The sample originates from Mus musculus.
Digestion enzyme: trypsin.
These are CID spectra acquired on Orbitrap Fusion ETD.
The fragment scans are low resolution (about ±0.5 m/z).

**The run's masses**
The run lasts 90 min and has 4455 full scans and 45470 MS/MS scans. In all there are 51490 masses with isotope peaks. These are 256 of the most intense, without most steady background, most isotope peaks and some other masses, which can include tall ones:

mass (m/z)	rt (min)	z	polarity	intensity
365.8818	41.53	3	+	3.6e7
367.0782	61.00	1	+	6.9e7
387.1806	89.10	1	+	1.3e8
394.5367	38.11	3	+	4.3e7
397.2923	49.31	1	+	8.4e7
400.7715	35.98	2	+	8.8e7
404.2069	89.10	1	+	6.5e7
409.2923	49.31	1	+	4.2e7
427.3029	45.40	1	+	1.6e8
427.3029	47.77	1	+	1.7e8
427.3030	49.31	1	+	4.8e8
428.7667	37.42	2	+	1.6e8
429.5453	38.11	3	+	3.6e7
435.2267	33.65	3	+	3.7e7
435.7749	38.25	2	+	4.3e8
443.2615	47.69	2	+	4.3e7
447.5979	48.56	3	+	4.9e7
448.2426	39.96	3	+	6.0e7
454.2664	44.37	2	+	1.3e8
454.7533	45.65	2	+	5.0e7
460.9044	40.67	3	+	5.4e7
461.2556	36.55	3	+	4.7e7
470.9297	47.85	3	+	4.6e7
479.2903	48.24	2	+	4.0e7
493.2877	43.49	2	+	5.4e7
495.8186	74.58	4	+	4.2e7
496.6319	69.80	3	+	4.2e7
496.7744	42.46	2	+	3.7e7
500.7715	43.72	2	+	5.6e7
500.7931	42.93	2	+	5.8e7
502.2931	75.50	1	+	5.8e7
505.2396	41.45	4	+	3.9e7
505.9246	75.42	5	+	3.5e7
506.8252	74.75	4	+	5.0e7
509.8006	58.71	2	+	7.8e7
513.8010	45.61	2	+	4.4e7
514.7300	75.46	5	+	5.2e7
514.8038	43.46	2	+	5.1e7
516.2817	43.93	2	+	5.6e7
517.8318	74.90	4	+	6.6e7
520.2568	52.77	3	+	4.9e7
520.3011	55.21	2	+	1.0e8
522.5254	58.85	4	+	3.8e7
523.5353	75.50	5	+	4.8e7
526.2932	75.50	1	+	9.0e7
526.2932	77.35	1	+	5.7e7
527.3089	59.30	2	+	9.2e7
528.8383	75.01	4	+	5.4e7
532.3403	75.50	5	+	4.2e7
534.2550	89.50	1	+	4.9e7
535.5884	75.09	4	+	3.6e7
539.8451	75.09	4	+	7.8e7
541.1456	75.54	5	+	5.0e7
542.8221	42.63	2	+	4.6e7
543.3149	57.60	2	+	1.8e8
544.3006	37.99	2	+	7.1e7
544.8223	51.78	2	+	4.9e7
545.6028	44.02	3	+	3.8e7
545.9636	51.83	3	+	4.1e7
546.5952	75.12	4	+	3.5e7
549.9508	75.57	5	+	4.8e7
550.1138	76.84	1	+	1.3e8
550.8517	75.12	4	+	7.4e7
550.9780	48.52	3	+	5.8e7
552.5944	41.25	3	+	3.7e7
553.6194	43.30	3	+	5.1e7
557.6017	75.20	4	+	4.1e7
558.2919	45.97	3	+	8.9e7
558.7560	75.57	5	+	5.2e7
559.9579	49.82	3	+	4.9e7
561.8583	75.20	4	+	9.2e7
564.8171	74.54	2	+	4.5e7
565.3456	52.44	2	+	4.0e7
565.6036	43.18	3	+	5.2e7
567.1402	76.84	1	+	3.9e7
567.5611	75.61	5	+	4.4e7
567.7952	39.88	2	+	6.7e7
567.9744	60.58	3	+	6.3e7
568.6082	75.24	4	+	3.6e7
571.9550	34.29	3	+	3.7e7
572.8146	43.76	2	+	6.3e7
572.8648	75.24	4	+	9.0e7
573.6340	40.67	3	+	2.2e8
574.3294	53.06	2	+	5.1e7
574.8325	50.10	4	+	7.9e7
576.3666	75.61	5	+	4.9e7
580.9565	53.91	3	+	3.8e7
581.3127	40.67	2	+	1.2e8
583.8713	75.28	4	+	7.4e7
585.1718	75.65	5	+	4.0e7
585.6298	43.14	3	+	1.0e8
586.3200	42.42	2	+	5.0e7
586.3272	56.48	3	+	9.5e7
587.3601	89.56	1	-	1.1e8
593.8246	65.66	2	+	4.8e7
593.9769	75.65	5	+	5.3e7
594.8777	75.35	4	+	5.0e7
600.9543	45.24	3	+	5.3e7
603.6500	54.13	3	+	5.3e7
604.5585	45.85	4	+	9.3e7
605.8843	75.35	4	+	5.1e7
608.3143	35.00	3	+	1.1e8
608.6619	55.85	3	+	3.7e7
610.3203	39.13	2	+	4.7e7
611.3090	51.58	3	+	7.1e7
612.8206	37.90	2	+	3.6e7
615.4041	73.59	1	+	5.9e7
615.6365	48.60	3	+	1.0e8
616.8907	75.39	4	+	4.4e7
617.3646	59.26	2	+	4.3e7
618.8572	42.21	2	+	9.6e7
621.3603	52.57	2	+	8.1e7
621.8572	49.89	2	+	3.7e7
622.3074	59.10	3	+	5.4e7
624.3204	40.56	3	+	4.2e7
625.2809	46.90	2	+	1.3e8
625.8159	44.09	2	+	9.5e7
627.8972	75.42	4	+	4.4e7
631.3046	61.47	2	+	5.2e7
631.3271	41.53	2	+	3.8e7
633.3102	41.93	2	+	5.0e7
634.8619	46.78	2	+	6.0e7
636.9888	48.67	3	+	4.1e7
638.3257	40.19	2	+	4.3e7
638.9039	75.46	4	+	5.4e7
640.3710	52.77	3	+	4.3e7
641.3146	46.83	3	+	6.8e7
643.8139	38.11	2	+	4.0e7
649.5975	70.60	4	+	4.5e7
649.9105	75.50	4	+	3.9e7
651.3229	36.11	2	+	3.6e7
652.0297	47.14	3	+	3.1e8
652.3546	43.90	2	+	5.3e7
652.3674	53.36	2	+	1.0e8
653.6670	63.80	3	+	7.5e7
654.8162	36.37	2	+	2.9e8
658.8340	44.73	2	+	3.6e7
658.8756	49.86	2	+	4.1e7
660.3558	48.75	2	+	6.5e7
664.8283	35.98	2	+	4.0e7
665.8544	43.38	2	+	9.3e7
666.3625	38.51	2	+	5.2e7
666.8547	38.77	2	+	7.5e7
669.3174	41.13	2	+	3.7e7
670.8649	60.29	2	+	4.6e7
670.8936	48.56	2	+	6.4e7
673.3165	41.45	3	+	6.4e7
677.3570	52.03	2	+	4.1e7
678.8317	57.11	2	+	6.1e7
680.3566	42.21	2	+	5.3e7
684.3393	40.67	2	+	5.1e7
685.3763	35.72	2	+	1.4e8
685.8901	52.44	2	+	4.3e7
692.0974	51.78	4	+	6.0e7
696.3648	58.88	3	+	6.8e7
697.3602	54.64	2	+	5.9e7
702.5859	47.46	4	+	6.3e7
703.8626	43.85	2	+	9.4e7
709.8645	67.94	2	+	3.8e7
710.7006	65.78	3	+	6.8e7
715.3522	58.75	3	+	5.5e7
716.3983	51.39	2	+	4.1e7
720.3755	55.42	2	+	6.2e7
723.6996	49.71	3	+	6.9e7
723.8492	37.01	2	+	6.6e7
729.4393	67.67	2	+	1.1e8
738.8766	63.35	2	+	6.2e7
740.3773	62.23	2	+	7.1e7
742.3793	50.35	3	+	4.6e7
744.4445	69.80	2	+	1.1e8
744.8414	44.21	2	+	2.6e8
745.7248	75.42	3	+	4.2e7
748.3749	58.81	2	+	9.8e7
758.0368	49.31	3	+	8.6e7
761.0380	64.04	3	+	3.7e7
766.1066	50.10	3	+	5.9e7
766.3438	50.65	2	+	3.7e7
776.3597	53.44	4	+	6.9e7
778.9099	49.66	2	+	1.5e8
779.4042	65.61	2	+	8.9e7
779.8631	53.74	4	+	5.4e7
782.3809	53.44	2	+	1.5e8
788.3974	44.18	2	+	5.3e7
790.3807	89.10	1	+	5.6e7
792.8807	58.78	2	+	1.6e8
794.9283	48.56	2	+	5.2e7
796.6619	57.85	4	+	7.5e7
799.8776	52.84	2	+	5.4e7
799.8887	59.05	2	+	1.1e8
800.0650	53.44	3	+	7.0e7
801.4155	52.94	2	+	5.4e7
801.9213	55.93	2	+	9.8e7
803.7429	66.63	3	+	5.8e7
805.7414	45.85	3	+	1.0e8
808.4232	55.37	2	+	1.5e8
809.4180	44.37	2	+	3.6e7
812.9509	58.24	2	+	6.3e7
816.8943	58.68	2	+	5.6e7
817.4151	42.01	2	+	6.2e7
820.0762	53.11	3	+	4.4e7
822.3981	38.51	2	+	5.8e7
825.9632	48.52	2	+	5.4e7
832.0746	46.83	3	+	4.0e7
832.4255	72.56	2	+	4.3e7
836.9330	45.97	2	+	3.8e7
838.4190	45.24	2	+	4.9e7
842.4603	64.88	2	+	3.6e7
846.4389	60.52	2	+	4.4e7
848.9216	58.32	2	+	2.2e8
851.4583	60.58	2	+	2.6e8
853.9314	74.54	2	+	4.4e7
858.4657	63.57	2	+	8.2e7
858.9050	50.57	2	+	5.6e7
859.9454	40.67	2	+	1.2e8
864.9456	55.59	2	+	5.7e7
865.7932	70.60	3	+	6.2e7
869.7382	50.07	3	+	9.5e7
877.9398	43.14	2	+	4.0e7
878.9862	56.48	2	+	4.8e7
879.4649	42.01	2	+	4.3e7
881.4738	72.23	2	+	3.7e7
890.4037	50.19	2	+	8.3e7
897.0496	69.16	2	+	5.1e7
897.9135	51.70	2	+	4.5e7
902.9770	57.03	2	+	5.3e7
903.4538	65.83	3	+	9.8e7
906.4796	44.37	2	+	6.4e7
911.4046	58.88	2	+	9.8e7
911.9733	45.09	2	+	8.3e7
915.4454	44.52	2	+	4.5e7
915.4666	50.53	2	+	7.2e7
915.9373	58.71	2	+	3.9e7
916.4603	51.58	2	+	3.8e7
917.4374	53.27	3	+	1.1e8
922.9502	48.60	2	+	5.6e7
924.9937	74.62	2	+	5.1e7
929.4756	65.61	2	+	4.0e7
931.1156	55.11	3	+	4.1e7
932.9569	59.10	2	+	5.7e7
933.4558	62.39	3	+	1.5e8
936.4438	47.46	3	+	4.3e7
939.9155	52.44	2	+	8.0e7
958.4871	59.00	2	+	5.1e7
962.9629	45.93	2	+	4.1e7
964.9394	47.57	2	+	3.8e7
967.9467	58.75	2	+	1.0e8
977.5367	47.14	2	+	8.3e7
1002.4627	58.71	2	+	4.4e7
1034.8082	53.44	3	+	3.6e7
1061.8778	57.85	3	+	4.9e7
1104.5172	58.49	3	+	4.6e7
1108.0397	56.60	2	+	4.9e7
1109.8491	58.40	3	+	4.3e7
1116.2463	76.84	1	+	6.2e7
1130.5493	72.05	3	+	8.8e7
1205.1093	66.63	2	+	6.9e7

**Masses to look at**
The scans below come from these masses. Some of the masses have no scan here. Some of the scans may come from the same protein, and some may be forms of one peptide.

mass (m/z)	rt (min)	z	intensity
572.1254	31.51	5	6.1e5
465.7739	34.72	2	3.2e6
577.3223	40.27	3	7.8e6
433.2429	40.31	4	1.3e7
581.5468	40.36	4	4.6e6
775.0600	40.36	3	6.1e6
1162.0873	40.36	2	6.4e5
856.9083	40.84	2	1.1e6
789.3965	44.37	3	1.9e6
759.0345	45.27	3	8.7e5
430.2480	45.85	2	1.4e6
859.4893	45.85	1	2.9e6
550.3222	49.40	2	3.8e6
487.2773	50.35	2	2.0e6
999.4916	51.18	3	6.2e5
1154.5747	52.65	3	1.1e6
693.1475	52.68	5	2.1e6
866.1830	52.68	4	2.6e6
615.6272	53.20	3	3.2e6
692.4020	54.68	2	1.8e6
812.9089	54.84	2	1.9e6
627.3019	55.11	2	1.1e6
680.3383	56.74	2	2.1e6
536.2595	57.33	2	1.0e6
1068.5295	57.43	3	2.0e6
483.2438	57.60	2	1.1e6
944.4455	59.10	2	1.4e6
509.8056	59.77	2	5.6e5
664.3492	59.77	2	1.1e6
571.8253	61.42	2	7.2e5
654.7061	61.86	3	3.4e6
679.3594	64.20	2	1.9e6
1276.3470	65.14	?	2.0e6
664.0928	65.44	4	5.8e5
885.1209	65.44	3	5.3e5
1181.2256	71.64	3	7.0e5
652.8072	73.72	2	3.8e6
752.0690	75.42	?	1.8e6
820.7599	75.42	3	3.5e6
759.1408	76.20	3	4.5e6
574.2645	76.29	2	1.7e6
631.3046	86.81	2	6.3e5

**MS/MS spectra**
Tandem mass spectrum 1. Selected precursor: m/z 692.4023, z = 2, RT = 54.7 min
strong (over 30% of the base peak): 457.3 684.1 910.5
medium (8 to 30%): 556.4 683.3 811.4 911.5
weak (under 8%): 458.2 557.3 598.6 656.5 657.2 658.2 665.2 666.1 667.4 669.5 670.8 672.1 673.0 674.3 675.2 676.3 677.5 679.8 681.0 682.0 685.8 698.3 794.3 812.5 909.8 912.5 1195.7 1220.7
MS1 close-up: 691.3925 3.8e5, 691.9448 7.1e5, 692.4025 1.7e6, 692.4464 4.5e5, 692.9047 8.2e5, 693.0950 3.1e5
Explained peaks:
667.4 y7-17
457.3 y5 or b4
910.5 b8-17 or y9-17
Candidates, best first:
1. KTQVSRARPGGAR - 60%

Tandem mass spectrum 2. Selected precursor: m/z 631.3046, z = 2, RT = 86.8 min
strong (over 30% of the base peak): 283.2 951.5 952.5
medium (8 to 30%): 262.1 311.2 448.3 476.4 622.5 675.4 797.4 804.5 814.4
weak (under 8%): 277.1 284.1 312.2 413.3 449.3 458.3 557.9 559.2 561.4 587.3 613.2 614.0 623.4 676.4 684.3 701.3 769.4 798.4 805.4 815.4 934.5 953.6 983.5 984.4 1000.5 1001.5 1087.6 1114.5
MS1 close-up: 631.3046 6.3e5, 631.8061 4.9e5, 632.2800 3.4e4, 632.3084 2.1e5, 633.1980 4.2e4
Explained peaks:
262.1 y2 +SR
448.3 y3 +W
561.4 y4 +L
675.4 y5 +N
804.5 y6 +E
951.5 y7 +F
476.4 y7^2
1114.5 y8 +Y
557.9 y8^2
311.2 b2 +FY
458.3 b3 +F
587.3 b4 +E
701.3 b5 +N
814.4 b6 +L
1000.5 b7 +W
1087.6 b8 +S
934.5 y7-17
684.3 b5-17
797.4 b6-17
983.5 b7-17
283.2 a2
622.5 prec-18^2
449.3 y3 M+1
676.4 y5 M+1
798.4 b6-17 M+1
805.4 y6 M+1
815.4 b6 M+1
952.5 y7 M+1
984.4 b7-17 M+1
1001.5 b7 M+1
Candidates, best first:
1. FYFENLWSR - 99%

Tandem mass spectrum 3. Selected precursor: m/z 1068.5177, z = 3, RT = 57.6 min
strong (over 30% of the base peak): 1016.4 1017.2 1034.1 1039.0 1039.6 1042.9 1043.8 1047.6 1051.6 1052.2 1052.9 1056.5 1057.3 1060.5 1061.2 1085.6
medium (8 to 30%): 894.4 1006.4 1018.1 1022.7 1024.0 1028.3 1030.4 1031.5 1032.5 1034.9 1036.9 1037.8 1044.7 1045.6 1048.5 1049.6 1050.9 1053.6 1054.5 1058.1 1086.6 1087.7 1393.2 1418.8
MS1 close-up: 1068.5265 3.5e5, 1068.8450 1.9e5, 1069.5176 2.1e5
Explained peaks: none
Candidates, best first: unassigned

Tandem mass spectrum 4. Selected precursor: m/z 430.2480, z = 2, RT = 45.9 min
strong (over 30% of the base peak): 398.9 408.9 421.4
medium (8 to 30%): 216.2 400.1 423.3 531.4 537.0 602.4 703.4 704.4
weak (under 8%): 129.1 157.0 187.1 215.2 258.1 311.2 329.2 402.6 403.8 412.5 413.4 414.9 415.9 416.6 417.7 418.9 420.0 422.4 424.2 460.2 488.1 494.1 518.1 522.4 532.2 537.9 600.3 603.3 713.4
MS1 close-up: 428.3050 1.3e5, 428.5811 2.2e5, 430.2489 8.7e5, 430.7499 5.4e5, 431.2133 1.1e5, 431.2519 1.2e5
Explained peaks:
460.2 y4
531.4 y5 +A
602.4 y6 +A
703.4 y7 +T
157.0 b1 +[+43.0058]-I
258.1 b2 +T
329.2 b3 +A
600.3 b6 +AEA
713.4 b7 +L
311.2 b3-18
421.4 prec-18^2
532.2 y5 M+1
603.3 y6 M+1
704.4 y7 M+1
Candidates, best first:
1. [+43.0058]-ITAAEALK - 90%

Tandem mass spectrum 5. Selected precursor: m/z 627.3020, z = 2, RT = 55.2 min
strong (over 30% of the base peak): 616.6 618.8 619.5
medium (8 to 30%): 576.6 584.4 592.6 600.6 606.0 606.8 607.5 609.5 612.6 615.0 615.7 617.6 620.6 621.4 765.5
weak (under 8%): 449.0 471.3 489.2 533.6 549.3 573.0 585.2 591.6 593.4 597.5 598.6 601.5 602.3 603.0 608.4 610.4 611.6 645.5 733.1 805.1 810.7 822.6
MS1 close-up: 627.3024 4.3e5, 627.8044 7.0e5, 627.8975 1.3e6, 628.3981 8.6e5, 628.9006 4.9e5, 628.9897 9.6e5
Explained peaks: none
Candidates, best first: unidentified

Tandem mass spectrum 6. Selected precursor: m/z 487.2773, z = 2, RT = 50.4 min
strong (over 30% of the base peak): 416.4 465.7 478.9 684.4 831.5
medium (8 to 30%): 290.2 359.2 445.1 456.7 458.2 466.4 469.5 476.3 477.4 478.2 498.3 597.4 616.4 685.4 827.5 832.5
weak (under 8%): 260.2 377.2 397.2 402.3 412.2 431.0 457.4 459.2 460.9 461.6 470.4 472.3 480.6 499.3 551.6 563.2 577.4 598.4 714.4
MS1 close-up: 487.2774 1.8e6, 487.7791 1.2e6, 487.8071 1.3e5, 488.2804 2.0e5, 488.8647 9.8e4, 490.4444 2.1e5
Explained peaks:
260.2 y2 +IK
397.2 y3 +H
498.3 y4 +T
597.4 y5 +V
684.4 y6 +S
831.5 y7 +F
416.4 y7^2
290.2 b2 +[+43.0058]-VF
377.2 b3 +S
476.3 b4 +V
577.4 b5 +T
714.4 b6 +H
827.5 b7 +I
359.2 b3-18
458.2 b4-18
478.2 prec-18^2
459.2 b4-18 M+1
499.3 y4 M+1
598.4 y5 M+1
685.4 y6 M+1
832.5 y7 M+1
Candidates, best first:
1. [+43.0058]-VFSVTHIK - 85%

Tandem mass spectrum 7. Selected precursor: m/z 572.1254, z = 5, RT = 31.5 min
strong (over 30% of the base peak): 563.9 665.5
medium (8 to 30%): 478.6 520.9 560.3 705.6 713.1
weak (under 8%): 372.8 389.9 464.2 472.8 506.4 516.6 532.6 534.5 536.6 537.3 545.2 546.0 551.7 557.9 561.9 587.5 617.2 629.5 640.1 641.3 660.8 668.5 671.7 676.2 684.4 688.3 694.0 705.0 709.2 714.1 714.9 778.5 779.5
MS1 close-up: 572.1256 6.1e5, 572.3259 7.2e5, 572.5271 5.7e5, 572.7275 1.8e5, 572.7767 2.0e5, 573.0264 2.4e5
Explained peaks: none
Candidates, best first: no confident match

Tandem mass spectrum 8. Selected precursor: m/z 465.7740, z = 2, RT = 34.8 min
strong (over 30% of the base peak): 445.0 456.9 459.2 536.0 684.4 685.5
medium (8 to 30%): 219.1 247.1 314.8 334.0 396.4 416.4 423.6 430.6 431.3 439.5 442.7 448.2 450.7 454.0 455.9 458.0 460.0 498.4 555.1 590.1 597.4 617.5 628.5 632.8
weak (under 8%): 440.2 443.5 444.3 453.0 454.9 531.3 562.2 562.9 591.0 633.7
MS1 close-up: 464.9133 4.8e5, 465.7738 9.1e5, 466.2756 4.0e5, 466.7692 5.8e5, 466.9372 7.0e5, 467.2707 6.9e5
Relative to scan 6, this peptide measures about 43.01 Da lighter. Recurring here: that scan's y4, y5, y6 and y7^2. Moved by the same mass: scan 6's b2 to 247.1.
Explained peaks:
498.4 y4
597.4 y5 +V
684.4 y6 +S
416.4 y7^2 +F
247.1 b2 +VF
219.1 a2
334.0 b3 or y6-18^2
456.9 prec-18^2
685.5 y6 M+1
Candidates, best first:
1. VFSVTHIK - 95%

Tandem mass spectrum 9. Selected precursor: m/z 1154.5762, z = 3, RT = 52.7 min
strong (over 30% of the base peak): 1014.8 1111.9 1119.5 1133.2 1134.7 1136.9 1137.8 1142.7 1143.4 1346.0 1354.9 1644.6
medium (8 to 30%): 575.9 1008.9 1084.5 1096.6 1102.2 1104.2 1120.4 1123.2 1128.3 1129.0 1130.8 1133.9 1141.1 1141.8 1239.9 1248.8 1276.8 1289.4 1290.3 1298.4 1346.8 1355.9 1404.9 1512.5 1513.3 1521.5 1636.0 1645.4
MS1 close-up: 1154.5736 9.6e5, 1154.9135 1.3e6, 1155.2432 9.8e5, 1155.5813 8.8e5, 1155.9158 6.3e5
Explained peaks:
575.9 y8^2
1104.2 y18^2
1248.8 y21^2 +STT
1298.4 y22^2 +V
1354.9 y23^2 +I
1521.5 y26^2 +PHV
1014.8 y26^3
1111.9 y28^3 +YQ
1644.6 b28^2
1096.6 b28^3
1512.5 y26-18^2
1290.3 b23-18^2
Candidates, best first:
1. EYQPHVIVSTTGPNPFNTLTDRELEEYRR - 90%

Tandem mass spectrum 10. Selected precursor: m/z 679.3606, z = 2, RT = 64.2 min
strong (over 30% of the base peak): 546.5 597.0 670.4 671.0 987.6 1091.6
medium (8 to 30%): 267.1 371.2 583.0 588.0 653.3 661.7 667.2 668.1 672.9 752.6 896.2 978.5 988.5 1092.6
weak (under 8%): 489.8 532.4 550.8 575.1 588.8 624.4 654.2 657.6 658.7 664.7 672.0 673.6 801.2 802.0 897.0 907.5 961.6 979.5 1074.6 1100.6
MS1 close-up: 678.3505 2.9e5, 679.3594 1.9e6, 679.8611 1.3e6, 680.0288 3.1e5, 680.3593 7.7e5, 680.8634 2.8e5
Explained peaks:
987.6 y9
1100.6 y10 +L
550.8 y10^2
371.2 b3 +C[+57.0215]PL
988.5 y9 M+1
Candidates, best first:
1. C[+57.0215]PLDALNTTKPK - 25%

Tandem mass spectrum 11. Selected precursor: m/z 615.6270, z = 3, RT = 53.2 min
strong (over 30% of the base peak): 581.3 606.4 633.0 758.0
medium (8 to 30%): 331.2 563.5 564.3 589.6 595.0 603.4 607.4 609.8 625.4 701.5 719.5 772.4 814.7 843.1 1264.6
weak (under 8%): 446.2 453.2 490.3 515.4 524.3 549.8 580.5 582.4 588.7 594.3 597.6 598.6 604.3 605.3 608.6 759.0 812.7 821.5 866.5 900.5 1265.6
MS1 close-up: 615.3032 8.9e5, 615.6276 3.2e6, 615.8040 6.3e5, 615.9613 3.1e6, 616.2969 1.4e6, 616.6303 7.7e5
Explained peaks:
446.2 y4
606.4 y5 +C[+57.0215]
719.5 y6 +L
866.5 y7 +F
1264.6 y11
633.0 y11^2
701.5 y12^2 +H
758.0 y13^2 +I
814.7 y14^2 +I
843.1 y15^2 +G
331.2 b3 +C[+57.0215]GI
581.3 b5 +IH
490.3 b9^2
821.5 b14^2
609.8 prec-18^3
582.4 b5 M+1
607.4 y5 M+1
1265.6 y11 M+1
Candidates, best first:
1. C[+57.0215]GIIHPGEDFLC[+57.0215]LEGK - 50%
2. C[+57.0215]GILHPGEDFLC[+57.0215]LEGK - 50%

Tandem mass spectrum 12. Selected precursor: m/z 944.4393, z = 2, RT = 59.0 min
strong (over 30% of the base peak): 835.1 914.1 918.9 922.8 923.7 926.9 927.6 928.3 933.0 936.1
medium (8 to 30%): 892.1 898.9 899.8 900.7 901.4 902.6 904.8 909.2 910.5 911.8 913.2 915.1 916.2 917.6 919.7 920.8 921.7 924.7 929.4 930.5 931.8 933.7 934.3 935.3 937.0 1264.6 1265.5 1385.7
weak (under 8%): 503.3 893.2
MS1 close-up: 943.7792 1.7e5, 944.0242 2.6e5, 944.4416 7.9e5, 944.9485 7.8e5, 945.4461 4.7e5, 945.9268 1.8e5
Explained peaks:
1264.6 y11 or b11-18
Candidates, best first:
1. [+43.0058]-C[+57.0215]GIIHPGEDFLC[+57.0215]LEGK - 15%
2. [+43.0058]-C[+57.0215]GILHPGEDFLC[+57.0215]LEGK - 15%

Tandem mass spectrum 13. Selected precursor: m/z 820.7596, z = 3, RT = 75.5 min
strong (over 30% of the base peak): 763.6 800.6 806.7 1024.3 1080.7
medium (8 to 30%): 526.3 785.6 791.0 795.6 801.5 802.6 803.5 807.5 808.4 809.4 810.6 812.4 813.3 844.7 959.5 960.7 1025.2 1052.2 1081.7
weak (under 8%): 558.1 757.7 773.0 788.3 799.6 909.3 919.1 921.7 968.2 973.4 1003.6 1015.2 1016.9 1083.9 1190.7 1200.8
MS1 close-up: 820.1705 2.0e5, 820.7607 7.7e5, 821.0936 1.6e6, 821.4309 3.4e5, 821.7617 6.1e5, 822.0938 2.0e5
Explained peaks:
1190.7 y10
788.3 y13^2 +RDI
844.7 y14^2 +L
909.3 y15^2 +E
959.5 y16^2 +T
1024.3 y17^2 +E
1080.7 y18^2 +I
763.6 y19^3 +K
773.0 b12^2
1015.2 y17-18^2
526.3 b4-17
Candidates, best first:
1. [+43.0058]-EKIETELRDIC[+57.0215]NDVLSLLEK - 40%

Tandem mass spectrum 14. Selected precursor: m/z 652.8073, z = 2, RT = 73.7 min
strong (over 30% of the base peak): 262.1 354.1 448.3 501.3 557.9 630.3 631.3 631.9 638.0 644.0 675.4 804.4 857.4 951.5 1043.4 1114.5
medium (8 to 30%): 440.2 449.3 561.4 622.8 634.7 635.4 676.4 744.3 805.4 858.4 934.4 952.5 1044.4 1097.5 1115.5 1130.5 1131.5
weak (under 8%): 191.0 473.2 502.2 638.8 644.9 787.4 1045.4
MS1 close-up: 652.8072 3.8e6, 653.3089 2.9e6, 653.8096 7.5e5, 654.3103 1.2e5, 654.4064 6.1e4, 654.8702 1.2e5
Relative to scan 2, the neutral mass is about 43.01 Da heavier. The peaks in common include scan 2's y2, y3, y4, y5, y6, y7, y8 and y8^2. Shifted by that mass: that scan's b2 to 354.1, b3 to 501.3, b4 to 630.3, b5 to 744.3, b6 to 857.4.
Explained peaks:
262.1 y2 +SR
448.3 y3 +W
561.4 y4 +L
675.4 y5 +N
804.4 y6 +E
951.5 y7 +F
1114.5 y8 +Y
557.9 y8^2
191.0 b1 +[+43.0058]-F
354.1 b2 +Y
501.3 b3 +F
630.3 b4 +E
744.3 b5 +N
857.4 b6 +L
1043.4 b7 +W
1130.5 b8 +S
787.4 y6-17
934.4 y7-17
1097.5 y8-17
473.2 a3
644.0 prec-18^2
449.3 y3 M+1
502.2 b3 M+1
676.4 y5 M+1
805.4 y6 M+1
858.4 b6 M+1
952.5 y7 M+1
1044.4 b7 M+1
1115.5 y8 M+1
1131.5 b8 M+1
Candidates, best first:
1. [+43.0058]-FYFENLWSR - 90%

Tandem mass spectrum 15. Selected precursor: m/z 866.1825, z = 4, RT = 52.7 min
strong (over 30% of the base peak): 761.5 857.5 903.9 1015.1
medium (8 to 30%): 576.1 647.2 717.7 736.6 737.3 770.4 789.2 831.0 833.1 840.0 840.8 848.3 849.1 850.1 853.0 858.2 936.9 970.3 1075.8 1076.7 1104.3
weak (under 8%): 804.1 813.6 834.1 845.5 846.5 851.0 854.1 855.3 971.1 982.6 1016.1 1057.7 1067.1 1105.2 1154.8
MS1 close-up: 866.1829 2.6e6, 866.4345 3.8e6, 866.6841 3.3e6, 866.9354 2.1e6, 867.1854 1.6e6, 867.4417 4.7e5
Explained peaks:
576.1 y8^2
970.3 y15^2
647.2 y15^3
1075.8 y17^2 +PN
717.7 y17^3
1104.3 y18^2 +G
770.4 y19^3 +T
833.1 y21^3 +ST
903.9 y23^3 +IV
737.3 b6-17
848.3 y13^2 or y6-17
Candidates, best first:
1. EYQPHVIVSTTGPNPFNTLTDRELEEYRR - 90%

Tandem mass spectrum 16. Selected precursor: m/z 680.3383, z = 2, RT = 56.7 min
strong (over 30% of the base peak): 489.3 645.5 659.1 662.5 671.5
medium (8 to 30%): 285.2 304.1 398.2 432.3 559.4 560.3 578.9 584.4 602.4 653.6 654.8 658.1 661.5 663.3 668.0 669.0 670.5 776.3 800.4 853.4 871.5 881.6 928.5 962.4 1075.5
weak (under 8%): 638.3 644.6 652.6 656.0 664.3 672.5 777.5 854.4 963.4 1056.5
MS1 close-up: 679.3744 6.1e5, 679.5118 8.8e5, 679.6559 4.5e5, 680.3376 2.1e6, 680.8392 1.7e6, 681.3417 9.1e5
Explained peaks:
304.1 y2 +ER
432.3 y3 +Q
489.3 y4 +G
560.3 y5 +A
776.3 y7 +DT
962.4 y8 +W
398.2 b3 +LQR
584.4 b4 +W
800.4 b6 +DT
871.5 b7 +A
928.5 b8 +G
1056.5 b9 +Q
853.4 b7-18
671.5 prec-18^2
777.5 y7 M+1
963.4 y8 M+1
Candidates, best first:
1. LQRWDTAGQER - 90%

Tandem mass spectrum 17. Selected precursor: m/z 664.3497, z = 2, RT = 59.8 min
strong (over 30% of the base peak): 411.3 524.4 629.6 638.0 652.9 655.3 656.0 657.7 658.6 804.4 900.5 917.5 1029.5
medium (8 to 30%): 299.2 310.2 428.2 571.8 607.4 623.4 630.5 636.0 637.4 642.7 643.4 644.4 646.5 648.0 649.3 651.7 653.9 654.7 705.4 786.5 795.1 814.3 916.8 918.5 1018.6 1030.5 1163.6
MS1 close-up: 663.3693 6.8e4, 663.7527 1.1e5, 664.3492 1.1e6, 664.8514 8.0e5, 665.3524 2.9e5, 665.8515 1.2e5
Explained peaks:
310.2 y2 +YK
411.3 y3 +T
524.4 y4 +L
623.4 y5 +V
786.5 y6 +Y
900.5 y7 +N
1029.5 y8 +E
571.8 y9^2 +I
607.4 y10^2 +A
299.2 b3 +[+43.0058]-AAI
428.2 b4 +E
705.4 b6 +NY
804.4 b7 +V
917.5 b8 +L
1018.6 b9 +T
1163.6 b10-18
655.3 prec-18^2
918.5 b8 M+1
1030.5 y8 M+1
Candidates, best first:
1. [+43.0058]-AAIENYVLTYK - 90%

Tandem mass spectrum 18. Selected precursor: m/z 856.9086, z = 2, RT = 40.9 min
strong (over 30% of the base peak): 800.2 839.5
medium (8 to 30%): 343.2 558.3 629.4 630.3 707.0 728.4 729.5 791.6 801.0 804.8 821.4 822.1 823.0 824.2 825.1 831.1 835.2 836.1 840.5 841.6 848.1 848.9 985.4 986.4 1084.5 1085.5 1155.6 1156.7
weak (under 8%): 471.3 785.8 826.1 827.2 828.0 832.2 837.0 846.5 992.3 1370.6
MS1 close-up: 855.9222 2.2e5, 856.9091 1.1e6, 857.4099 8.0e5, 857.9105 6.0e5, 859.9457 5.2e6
Explained peaks:
343.2 y3 +PAR
471.3 y4 +Q
558.3 y5 +S
629.4 y6 +A
728.4 y7 +V
707.0 y14^2
800.2 y15^2 +W
985.4 b9
1084.5 b10 +V
1155.6 b11 +A
1370.6 b13 +SQ
848.1 prec-18^2
630.3 y6 M+1
729.5 y7 M+1
1085.5 b10 M+1
Candidates, best first:
1. [+43.0058]-AWGNNQDGVVASQPAR - 85%

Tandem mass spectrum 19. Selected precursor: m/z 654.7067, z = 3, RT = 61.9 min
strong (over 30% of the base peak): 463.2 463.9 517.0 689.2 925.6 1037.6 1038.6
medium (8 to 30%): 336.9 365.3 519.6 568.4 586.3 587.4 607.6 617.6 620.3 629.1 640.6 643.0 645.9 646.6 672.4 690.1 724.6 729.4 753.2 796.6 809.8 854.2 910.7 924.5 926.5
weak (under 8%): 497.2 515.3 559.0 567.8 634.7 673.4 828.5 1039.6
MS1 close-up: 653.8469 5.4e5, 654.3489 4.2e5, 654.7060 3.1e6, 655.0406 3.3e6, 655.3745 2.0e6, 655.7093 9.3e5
Explained peaks:
515.3 y4
729.4 y6 +LT
365.3 y6^2
828.5 y7 +V
925.6 y8 +P
463.2 y8^2
1037.6 b10
519.6 b10^2
567.8 b11^2 +P
617.6 b12^2 +V
724.6 b14^2 +LT
497.2 y4-18
559.0 b11-18^2
926.5 y8 M+1
1038.6 b10 M+1
Candidates, best first:
1. QPLFSPGPRGPVLTPSRR - 90%

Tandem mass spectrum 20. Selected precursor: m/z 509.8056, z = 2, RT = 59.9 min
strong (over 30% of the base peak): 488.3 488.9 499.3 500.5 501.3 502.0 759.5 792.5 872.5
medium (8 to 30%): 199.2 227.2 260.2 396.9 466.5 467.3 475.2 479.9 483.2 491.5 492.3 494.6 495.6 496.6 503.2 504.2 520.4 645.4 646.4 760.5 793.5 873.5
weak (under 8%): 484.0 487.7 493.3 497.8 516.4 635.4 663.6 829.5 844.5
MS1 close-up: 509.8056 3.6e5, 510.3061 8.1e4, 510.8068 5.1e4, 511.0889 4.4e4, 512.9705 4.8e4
Explained peaks:
260.2 y2 +LK
520.4 y4 +FL
635.4 y5 +D
499.3 b4
646.4 b5 +F
759.5 b6 +L
872.5 b7 +L
844.5 a7
500.5 prec-18^2
760.5 b6 M+1
873.5 b7 M+1
Candidates, best first:
1. [+43.0058]-ALRDFLLK - 70%

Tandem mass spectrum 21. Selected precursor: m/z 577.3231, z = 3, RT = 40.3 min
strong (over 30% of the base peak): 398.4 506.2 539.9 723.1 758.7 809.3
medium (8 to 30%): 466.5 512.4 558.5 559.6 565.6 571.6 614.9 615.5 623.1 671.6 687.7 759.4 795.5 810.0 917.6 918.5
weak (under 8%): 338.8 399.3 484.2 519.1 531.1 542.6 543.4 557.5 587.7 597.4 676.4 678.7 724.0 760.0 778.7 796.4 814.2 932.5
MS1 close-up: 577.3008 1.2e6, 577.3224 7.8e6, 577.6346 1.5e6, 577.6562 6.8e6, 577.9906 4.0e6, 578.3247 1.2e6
Explained peaks:
512.4 y4
795.5 y6 +PW
398.4 y6^2
932.5 y7 +H
531.1 y8^2 +K
587.7 y9^2 +L
623.1 y10^2 +A
687.7 y11^2 +E
723.1 y12^2 +A
758.7 y13^2 +A
506.2 y13^3
809.3 y14^2 +T
539.9 y14^3
557.5 b6
778.7 b14^2
917.6 b9-18
571.6 prec-18^3
796.4 y6 M+1
918.5 b9-18 M+1
Candidates, best first:
1. ITAAEALKHPWISHR - 99%

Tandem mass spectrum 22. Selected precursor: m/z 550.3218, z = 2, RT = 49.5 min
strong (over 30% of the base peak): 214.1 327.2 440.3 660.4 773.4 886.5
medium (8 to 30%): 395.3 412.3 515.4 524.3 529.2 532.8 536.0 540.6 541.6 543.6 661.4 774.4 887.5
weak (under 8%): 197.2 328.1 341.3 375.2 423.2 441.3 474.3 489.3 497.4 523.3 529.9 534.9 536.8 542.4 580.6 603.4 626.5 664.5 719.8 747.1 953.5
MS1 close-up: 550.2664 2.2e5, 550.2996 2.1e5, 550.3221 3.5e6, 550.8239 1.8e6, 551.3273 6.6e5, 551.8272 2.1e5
Explained peaks:
375.2 y3 +VEK
474.3 y4 +V
603.4 y5 +E
660.4 y6 +G
773.4 y7 +L
886.5 y8 +I
214.1 b2 +VN
327.2 b3 +I
440.3 b4 +L
497.4 b5 +G
626.5 b6 +E
953.5 b9 +VVE
197.2 b2-17
423.2 b4-17
412.3 a4
541.6 prec-18^2
441.3 b4 M+1
661.4 y6 M+1
774.4 y7 M+1
887.5 y8 M+1
Candidates, best first:
1. VNILGEVVEK - 99%

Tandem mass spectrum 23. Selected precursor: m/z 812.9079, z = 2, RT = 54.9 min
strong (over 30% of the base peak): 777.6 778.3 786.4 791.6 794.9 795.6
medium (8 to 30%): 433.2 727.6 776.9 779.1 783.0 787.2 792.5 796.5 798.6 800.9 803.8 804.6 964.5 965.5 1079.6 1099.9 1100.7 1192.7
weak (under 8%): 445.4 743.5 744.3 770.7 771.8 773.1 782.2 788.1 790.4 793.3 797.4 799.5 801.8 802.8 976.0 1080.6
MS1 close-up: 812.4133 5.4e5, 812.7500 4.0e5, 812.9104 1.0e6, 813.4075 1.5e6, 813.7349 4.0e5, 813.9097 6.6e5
Explained peaks:
964.5 y8
1079.6 y9 +D
1192.7 y10 +I
727.6 y12^2 +NF
433.2 b3 +[+43.0058]-QNF
803.8 prec-18^2
965.5 y8 M+1
1080.6 y9 M+1
Candidates, best first:
1. [+43.0058]-QNFIDPLQNLHDK - 40%

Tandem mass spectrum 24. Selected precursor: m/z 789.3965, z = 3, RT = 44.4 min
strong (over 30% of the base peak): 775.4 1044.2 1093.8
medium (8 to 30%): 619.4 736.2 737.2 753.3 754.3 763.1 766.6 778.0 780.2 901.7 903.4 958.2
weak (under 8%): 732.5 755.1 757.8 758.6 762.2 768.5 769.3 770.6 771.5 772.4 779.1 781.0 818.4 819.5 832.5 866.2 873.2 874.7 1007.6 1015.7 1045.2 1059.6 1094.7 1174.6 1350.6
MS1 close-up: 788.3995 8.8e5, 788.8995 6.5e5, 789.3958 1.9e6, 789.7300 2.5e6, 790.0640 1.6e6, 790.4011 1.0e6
Explained peaks:
619.4 y5
832.5 y7 +NV
903.4 y8 +A
1059.6 y10 +GV
766.6 y15^2
873.2 y17^2 +NV
901.7 y18^2 +G
958.2 y19^2 +L
1015.7 y20^2 +D
1044.2 y21^2 +G
1093.8 y22^2 +V
736.2 b7
1007.6 b10 +VTA
732.5 b15^2
874.7 b18^2 +ANV
818.4 b8-17
Candidates, best first:
1. [+43.0058]-HVGDLGNVTAGKDGVANVSIEDR - 85%

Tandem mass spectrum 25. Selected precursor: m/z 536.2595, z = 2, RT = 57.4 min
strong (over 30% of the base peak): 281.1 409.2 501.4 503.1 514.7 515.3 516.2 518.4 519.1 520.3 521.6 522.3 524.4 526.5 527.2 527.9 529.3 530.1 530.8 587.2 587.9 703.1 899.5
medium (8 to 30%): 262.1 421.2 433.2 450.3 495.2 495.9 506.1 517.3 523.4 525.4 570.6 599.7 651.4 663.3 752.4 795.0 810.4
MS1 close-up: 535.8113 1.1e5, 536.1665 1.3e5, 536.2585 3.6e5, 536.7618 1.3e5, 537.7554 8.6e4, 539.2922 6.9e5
Explained peaks:
262.1 y2 +SR
409.2 y3 +F
651.4 y5 +LE
752.4 y6 +T
899.5 y7 +F
450.3 y7^2
421.2 b3 +[+43.0058]-EFT
663.3 b5 +LE
810.4 b6 +F
527.2 prec-18^2
Candidates, best first:
1. [+43.0058]-EFTLEFSR - 85%

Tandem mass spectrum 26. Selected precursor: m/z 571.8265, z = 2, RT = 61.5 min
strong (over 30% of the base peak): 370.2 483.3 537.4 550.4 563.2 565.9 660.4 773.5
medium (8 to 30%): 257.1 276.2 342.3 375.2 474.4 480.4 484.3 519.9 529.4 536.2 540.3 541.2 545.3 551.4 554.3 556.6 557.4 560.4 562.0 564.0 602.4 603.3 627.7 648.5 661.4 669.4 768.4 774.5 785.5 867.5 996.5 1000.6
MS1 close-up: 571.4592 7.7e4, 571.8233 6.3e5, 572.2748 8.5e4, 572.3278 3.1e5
Relative to scan 22, the neutral mass is about 43.01 Da heavier. Shared peaks include that scan's y3, y4, y5, y6 and y7. Moved by the same mass: that scan's b2 to 257.1, b3 to 370.2, b4 to 483.3, b5 to 540.3, b6 to 669.4.
Explained peaks:
276.2 y2 +EK
375.2 y3 +V
474.4 y4 +V
603.3 y5 +E
660.4 y6 +G
773.5 y7 +L
1000.6 y9 +NI
257.1 b2 +[+43.0058]-VN
370.2 b3 +I
483.3 b4 +L
540.3 b5 +G
669.4 b6 +E
768.4 b7 +V
867.5 b8 +V
996.5 b9 +E
342.3 a3
563.2 prec-18^2
484.3 b4 M+1
661.4 y6 M+1
774.5 y7 M+1
Candidates, best first:
1. [+43.0058]-VNILGEVVEK - 90%

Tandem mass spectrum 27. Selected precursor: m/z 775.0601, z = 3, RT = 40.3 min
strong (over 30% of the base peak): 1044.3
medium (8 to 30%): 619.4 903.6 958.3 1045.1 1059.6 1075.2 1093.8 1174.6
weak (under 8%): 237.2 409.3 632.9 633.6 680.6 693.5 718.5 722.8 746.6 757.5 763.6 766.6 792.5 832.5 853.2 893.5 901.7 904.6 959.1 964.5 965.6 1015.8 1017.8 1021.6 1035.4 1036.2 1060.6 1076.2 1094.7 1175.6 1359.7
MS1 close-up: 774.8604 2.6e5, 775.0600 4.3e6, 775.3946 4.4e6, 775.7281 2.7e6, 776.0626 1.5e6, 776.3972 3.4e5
Compared with scan 24, this peptide measures about 43.01 Da lighter. The peaks in common include scan 24's y8, y10, y15^2, y18^2, y19^2, y20^2, y21^2 and y22^2. Moved by the same mass, divided by the ion's charge: that scan's b7 to 693.5, b10 to 964.5, b18^2 to 853.2.
Explained peaks:
619.4 y5
718.5 y6 +V
832.5 y7 +N
903.6 y8 +A
1059.6 y10 +GV
1174.6 y11 +D
1359.7 y13 +GK
680.6 y13^2
766.6 y15^2 +TA
901.7 y18^2 +GNV
958.3 y19^2 +L
1015.8 y20^2 +D
1044.3 y21^2 +G
1093.8 y22^2 +V
237.2 b2 +HV
409.3 b4 +GD
693.5 b7 +LGN
792.5 b8 +V
893.5 b9 +T
964.5 b10 +A
1021.6 b11 +G
632.9 b13^2 +KD
746.6 b16^2 +GVA
853.2 b18^2 +NV
1017.8 b21^2 +SIE
1075.2 b22^2 +D
757.5 y15-18^2
904.6 y8 M+1
965.6 b10 M+1
1060.6 y10 M+1
1175.6 y11 M+1
Candidates, best first:
1. HVGDLGNVTAGKDGVANVSIEDR - 99%

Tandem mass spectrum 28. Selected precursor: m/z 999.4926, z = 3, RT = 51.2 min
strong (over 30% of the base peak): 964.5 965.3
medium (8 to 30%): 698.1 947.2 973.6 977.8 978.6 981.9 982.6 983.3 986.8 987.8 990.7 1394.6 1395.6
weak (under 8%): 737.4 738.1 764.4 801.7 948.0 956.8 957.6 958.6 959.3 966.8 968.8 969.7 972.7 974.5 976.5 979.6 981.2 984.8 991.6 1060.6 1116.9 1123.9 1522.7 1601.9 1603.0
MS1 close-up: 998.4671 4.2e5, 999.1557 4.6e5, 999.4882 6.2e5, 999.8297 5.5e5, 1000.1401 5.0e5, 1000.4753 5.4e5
Explained peaks:
764.4 y6
1394.6 y12
698.1 y12^2
1522.7 y13 +Q
968.8 y17^2
1060.6 b9
737.4 b13^2
1601.9 b14 +Q
801.7 b14^2
976.5 y8-18
1395.6 y12 M+1
Candidates, best first:
1. YRIEQGSLILSNVQPSDTMVTQC[+57.0215]EAR picked at isotope +1 - 40%

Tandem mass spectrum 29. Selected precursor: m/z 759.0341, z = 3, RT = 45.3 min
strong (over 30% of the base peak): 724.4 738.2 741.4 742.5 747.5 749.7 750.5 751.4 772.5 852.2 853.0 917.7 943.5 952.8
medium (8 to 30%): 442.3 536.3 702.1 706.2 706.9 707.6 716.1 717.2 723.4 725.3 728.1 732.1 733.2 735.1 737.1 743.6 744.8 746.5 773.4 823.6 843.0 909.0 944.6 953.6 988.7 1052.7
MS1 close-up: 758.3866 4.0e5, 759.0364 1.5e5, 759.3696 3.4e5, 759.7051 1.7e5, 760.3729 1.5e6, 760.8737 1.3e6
Explained peaks:
716.1 y13^2
823.6 y15^2 +SQ
852.2 y16^2 +G
917.7 y17^2 +M
952.8 y18^2 +A
1052.7 y20^2 +QA
702.1 y20^3
442.3 b4
717.2 b7 +MGS
843.0 y16-18^2
988.7 y8 or y19^2
Candidates, best first:
1. [+43.0058]-QQAAMGSQGNLSAEVEQATRR - 40%

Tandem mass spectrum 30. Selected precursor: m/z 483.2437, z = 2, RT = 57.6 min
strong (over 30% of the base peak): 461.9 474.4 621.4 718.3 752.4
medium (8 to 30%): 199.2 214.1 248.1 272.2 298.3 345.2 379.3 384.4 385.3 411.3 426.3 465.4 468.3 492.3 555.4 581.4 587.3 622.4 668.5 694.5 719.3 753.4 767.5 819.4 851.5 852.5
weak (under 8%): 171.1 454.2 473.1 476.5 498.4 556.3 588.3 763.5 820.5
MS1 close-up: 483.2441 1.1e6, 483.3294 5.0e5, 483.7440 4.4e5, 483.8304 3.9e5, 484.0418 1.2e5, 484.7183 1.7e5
Explained peaks:
248.1 y2 +TK
379.3 y3 +M
492.3 y4 +I
621.4 y5 +E
752.4 y6 +M
851.5 y7 +V
426.3 y7^2
214.1 b2 +[+43.0058]-AV
345.2 b3 +M
587.3 b5 +EI
718.3 b6 +M
819.4 b7 +T
474.4 prec-18^2
588.3 b5 M+1
622.4 y5 M+1
719.3 b6 M+1
753.4 y6 M+1
820.5 b7 M+1
852.5 y7 M+1
Candidates, best first:
1. [+43.0058]-AVMEIMTK - 90%

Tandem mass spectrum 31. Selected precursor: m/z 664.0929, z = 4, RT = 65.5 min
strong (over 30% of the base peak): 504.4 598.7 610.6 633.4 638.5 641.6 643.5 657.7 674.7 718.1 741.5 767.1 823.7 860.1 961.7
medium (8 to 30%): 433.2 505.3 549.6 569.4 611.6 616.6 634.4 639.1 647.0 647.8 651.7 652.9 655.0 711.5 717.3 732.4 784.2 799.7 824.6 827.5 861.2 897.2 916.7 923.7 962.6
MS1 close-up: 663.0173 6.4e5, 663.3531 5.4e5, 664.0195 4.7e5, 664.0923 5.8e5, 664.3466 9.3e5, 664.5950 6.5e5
Explained peaks:
433.2 y3 +EER
504.4 y4 +A
633.4 y5 +E
732.4 y6 +V
767.1 b14^2
823.7 b15^2 +I
549.6 b15^3
897.2 b16^2 +F
598.7 b16^3
961.7 b17^2 +E
641.6 b17^3
741.5 b20^3 +VEA
784.2 b21^3 or y20^3
505.3 y4 M+1
634.4 y5 M+1
Candidates, best first:
1. TSDHRPVVALIDIDIFEVEAEER - 90%

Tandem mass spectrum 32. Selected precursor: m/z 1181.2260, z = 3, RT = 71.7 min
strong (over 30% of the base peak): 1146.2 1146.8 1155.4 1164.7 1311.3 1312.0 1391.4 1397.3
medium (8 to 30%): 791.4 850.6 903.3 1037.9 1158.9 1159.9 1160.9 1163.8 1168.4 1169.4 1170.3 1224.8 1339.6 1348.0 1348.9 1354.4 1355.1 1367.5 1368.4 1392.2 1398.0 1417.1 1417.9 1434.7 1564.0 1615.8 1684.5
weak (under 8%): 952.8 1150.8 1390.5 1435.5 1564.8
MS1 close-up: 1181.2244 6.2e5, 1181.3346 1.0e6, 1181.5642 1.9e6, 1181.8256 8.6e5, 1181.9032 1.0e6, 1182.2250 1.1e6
Explained peaks:
850.6 y7
1224.8 y10 +DC[+57.0215]V
1339.6 y11 +D
1615.8 y13 +YL
1390.5 b25^2
1564.0 b28^2 +SFI
1684.5 b30^2 +QI
1434.7 y12-18
1150.8 b21-18^2
Candidates, best first:
1. GTNDDGHVANFVETEQVIYLDDC[+57.0215]VSSFIQIR - 60%

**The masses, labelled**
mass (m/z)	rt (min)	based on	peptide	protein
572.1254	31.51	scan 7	unassigned	-
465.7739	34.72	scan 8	VFSVTHIK	Sv2a
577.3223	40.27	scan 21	ITAAEALKHPWISHR	Camk2a
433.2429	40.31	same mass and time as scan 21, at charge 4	ITAAEALKHPWISHR	Camk2a
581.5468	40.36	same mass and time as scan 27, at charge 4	HVGDLGNVTAGKDGVANVSIEDR	Sod1
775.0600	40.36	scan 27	HVGDLGNVTAGKDGVANVSIEDR	Sod1
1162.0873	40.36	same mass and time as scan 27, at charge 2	HVGDLGNVTAGKDGVANVSIEDR	Sod1
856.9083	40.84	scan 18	[+43.0058]-AWGNNQDGVVASQPAR	Snap25
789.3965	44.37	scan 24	[+43.0058]-HVGDLGNVTAGKDGVANVSIEDR	Sod1
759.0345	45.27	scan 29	[+43.0058]-QQAAMGSQGNLSAEVEQATRR (only a guess)	Atp6v1g2, if the peptide is right
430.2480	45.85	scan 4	[+43.0058]-ITAAEALK	Camk2a
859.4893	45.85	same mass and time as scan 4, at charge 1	[+43.0058]-ITAAEALK	Camk2a
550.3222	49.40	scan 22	VNILGEVVEK	Add2
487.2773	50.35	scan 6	[+43.0058]-VFSVTHIK	Sv2a
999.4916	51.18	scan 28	YRIEQGSLILSNVQPSDTMVTQC[+57.0215]EAR picked at isotope +1 (only a guess)	L1cam, if the peptide is right
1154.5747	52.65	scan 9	EYQPHVIVSTTGPNPFNTLTDRELEEYRR	Add1
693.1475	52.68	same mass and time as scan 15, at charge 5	EYQPHVIVSTTGPNPFNTLTDRELEEYRR	Add1
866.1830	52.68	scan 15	EYQPHVIVSTTGPNPFNTLTDRELEEYRR	Add1
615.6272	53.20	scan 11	C[+57.0215]GIIHPGEDFLC[+57.0215]LEGK (I or L uncertain)	Atp2b1 (or a close relative)
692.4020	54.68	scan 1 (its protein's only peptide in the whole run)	KTQVSRARPGGAR (uncertain)	Kitl, if the peptide is right (rests on one peptide)
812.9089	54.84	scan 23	[+43.0058]-QNFIDPLQNLHDK (only a guess)	Sh3gl2, if the peptide is right
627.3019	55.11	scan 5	unassigned	-
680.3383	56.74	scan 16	LQRWDTAGQER	a variant or close relative of Rab1a
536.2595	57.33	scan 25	[+43.0058]-EFTLEFSR	Atp2a2 (or a close relative)
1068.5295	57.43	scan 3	unassigned	-
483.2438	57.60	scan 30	[+43.0058]-AVMEIMTK	Sh3gl2
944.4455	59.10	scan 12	[+43.0058]-C[+57.0215]GIIHPGEDFLC[+57.0215]LEGK (only a guess)	Atp2b1 (or a close relative), if the peptide is right
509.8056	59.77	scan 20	[+43.0058]-ALRDFLLK (uncertain)	Cbr1, if the peptide is right
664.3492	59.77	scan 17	[+43.0058]-AAIENYVLTYK	Tnr
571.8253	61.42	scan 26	[+43.0058]-VNILGEVVEK	Add2
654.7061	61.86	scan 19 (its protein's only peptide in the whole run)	QPLFSPGPRGPVLTPSRR	Fam110a (rests on one peptide)
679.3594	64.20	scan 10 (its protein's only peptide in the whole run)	C[+57.0215]PLDALNTTKPK (only a guess)	Prkaa2, if the peptide is right (rests on one peptide)
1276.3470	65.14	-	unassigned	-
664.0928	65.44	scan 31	TSDHRPVVALIDIDIFEVEAEER	Synj1
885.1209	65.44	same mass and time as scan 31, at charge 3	TSDHRPVVALIDIDIFEVEAEER	Synj1
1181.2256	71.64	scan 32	GTNDDGHVANFVETEQVIYLDDC[+57.0215]VSSFIQIR (uncertain)	Synj1, if the peptide is right
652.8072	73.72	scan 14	[+43.0058]-FYFENLWSR	Camk2a
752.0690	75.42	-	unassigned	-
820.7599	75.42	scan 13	[+43.0058]-EKIETELRDIC[+57.0215]NDVLSLLEK (only a guess)	Ywhaz, if the peptide is right
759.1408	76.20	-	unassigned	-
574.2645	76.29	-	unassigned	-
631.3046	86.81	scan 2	FYFENLWSR	Camk2a

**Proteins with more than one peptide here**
- Scans 2, 4, 14 and 21: 3 peptides of Calcium/calmodulin-dependent protein kinase type II subunit alpha (Camk2a, P11798). These scans cover residues 260-274 and 397-405 of its 478 residues.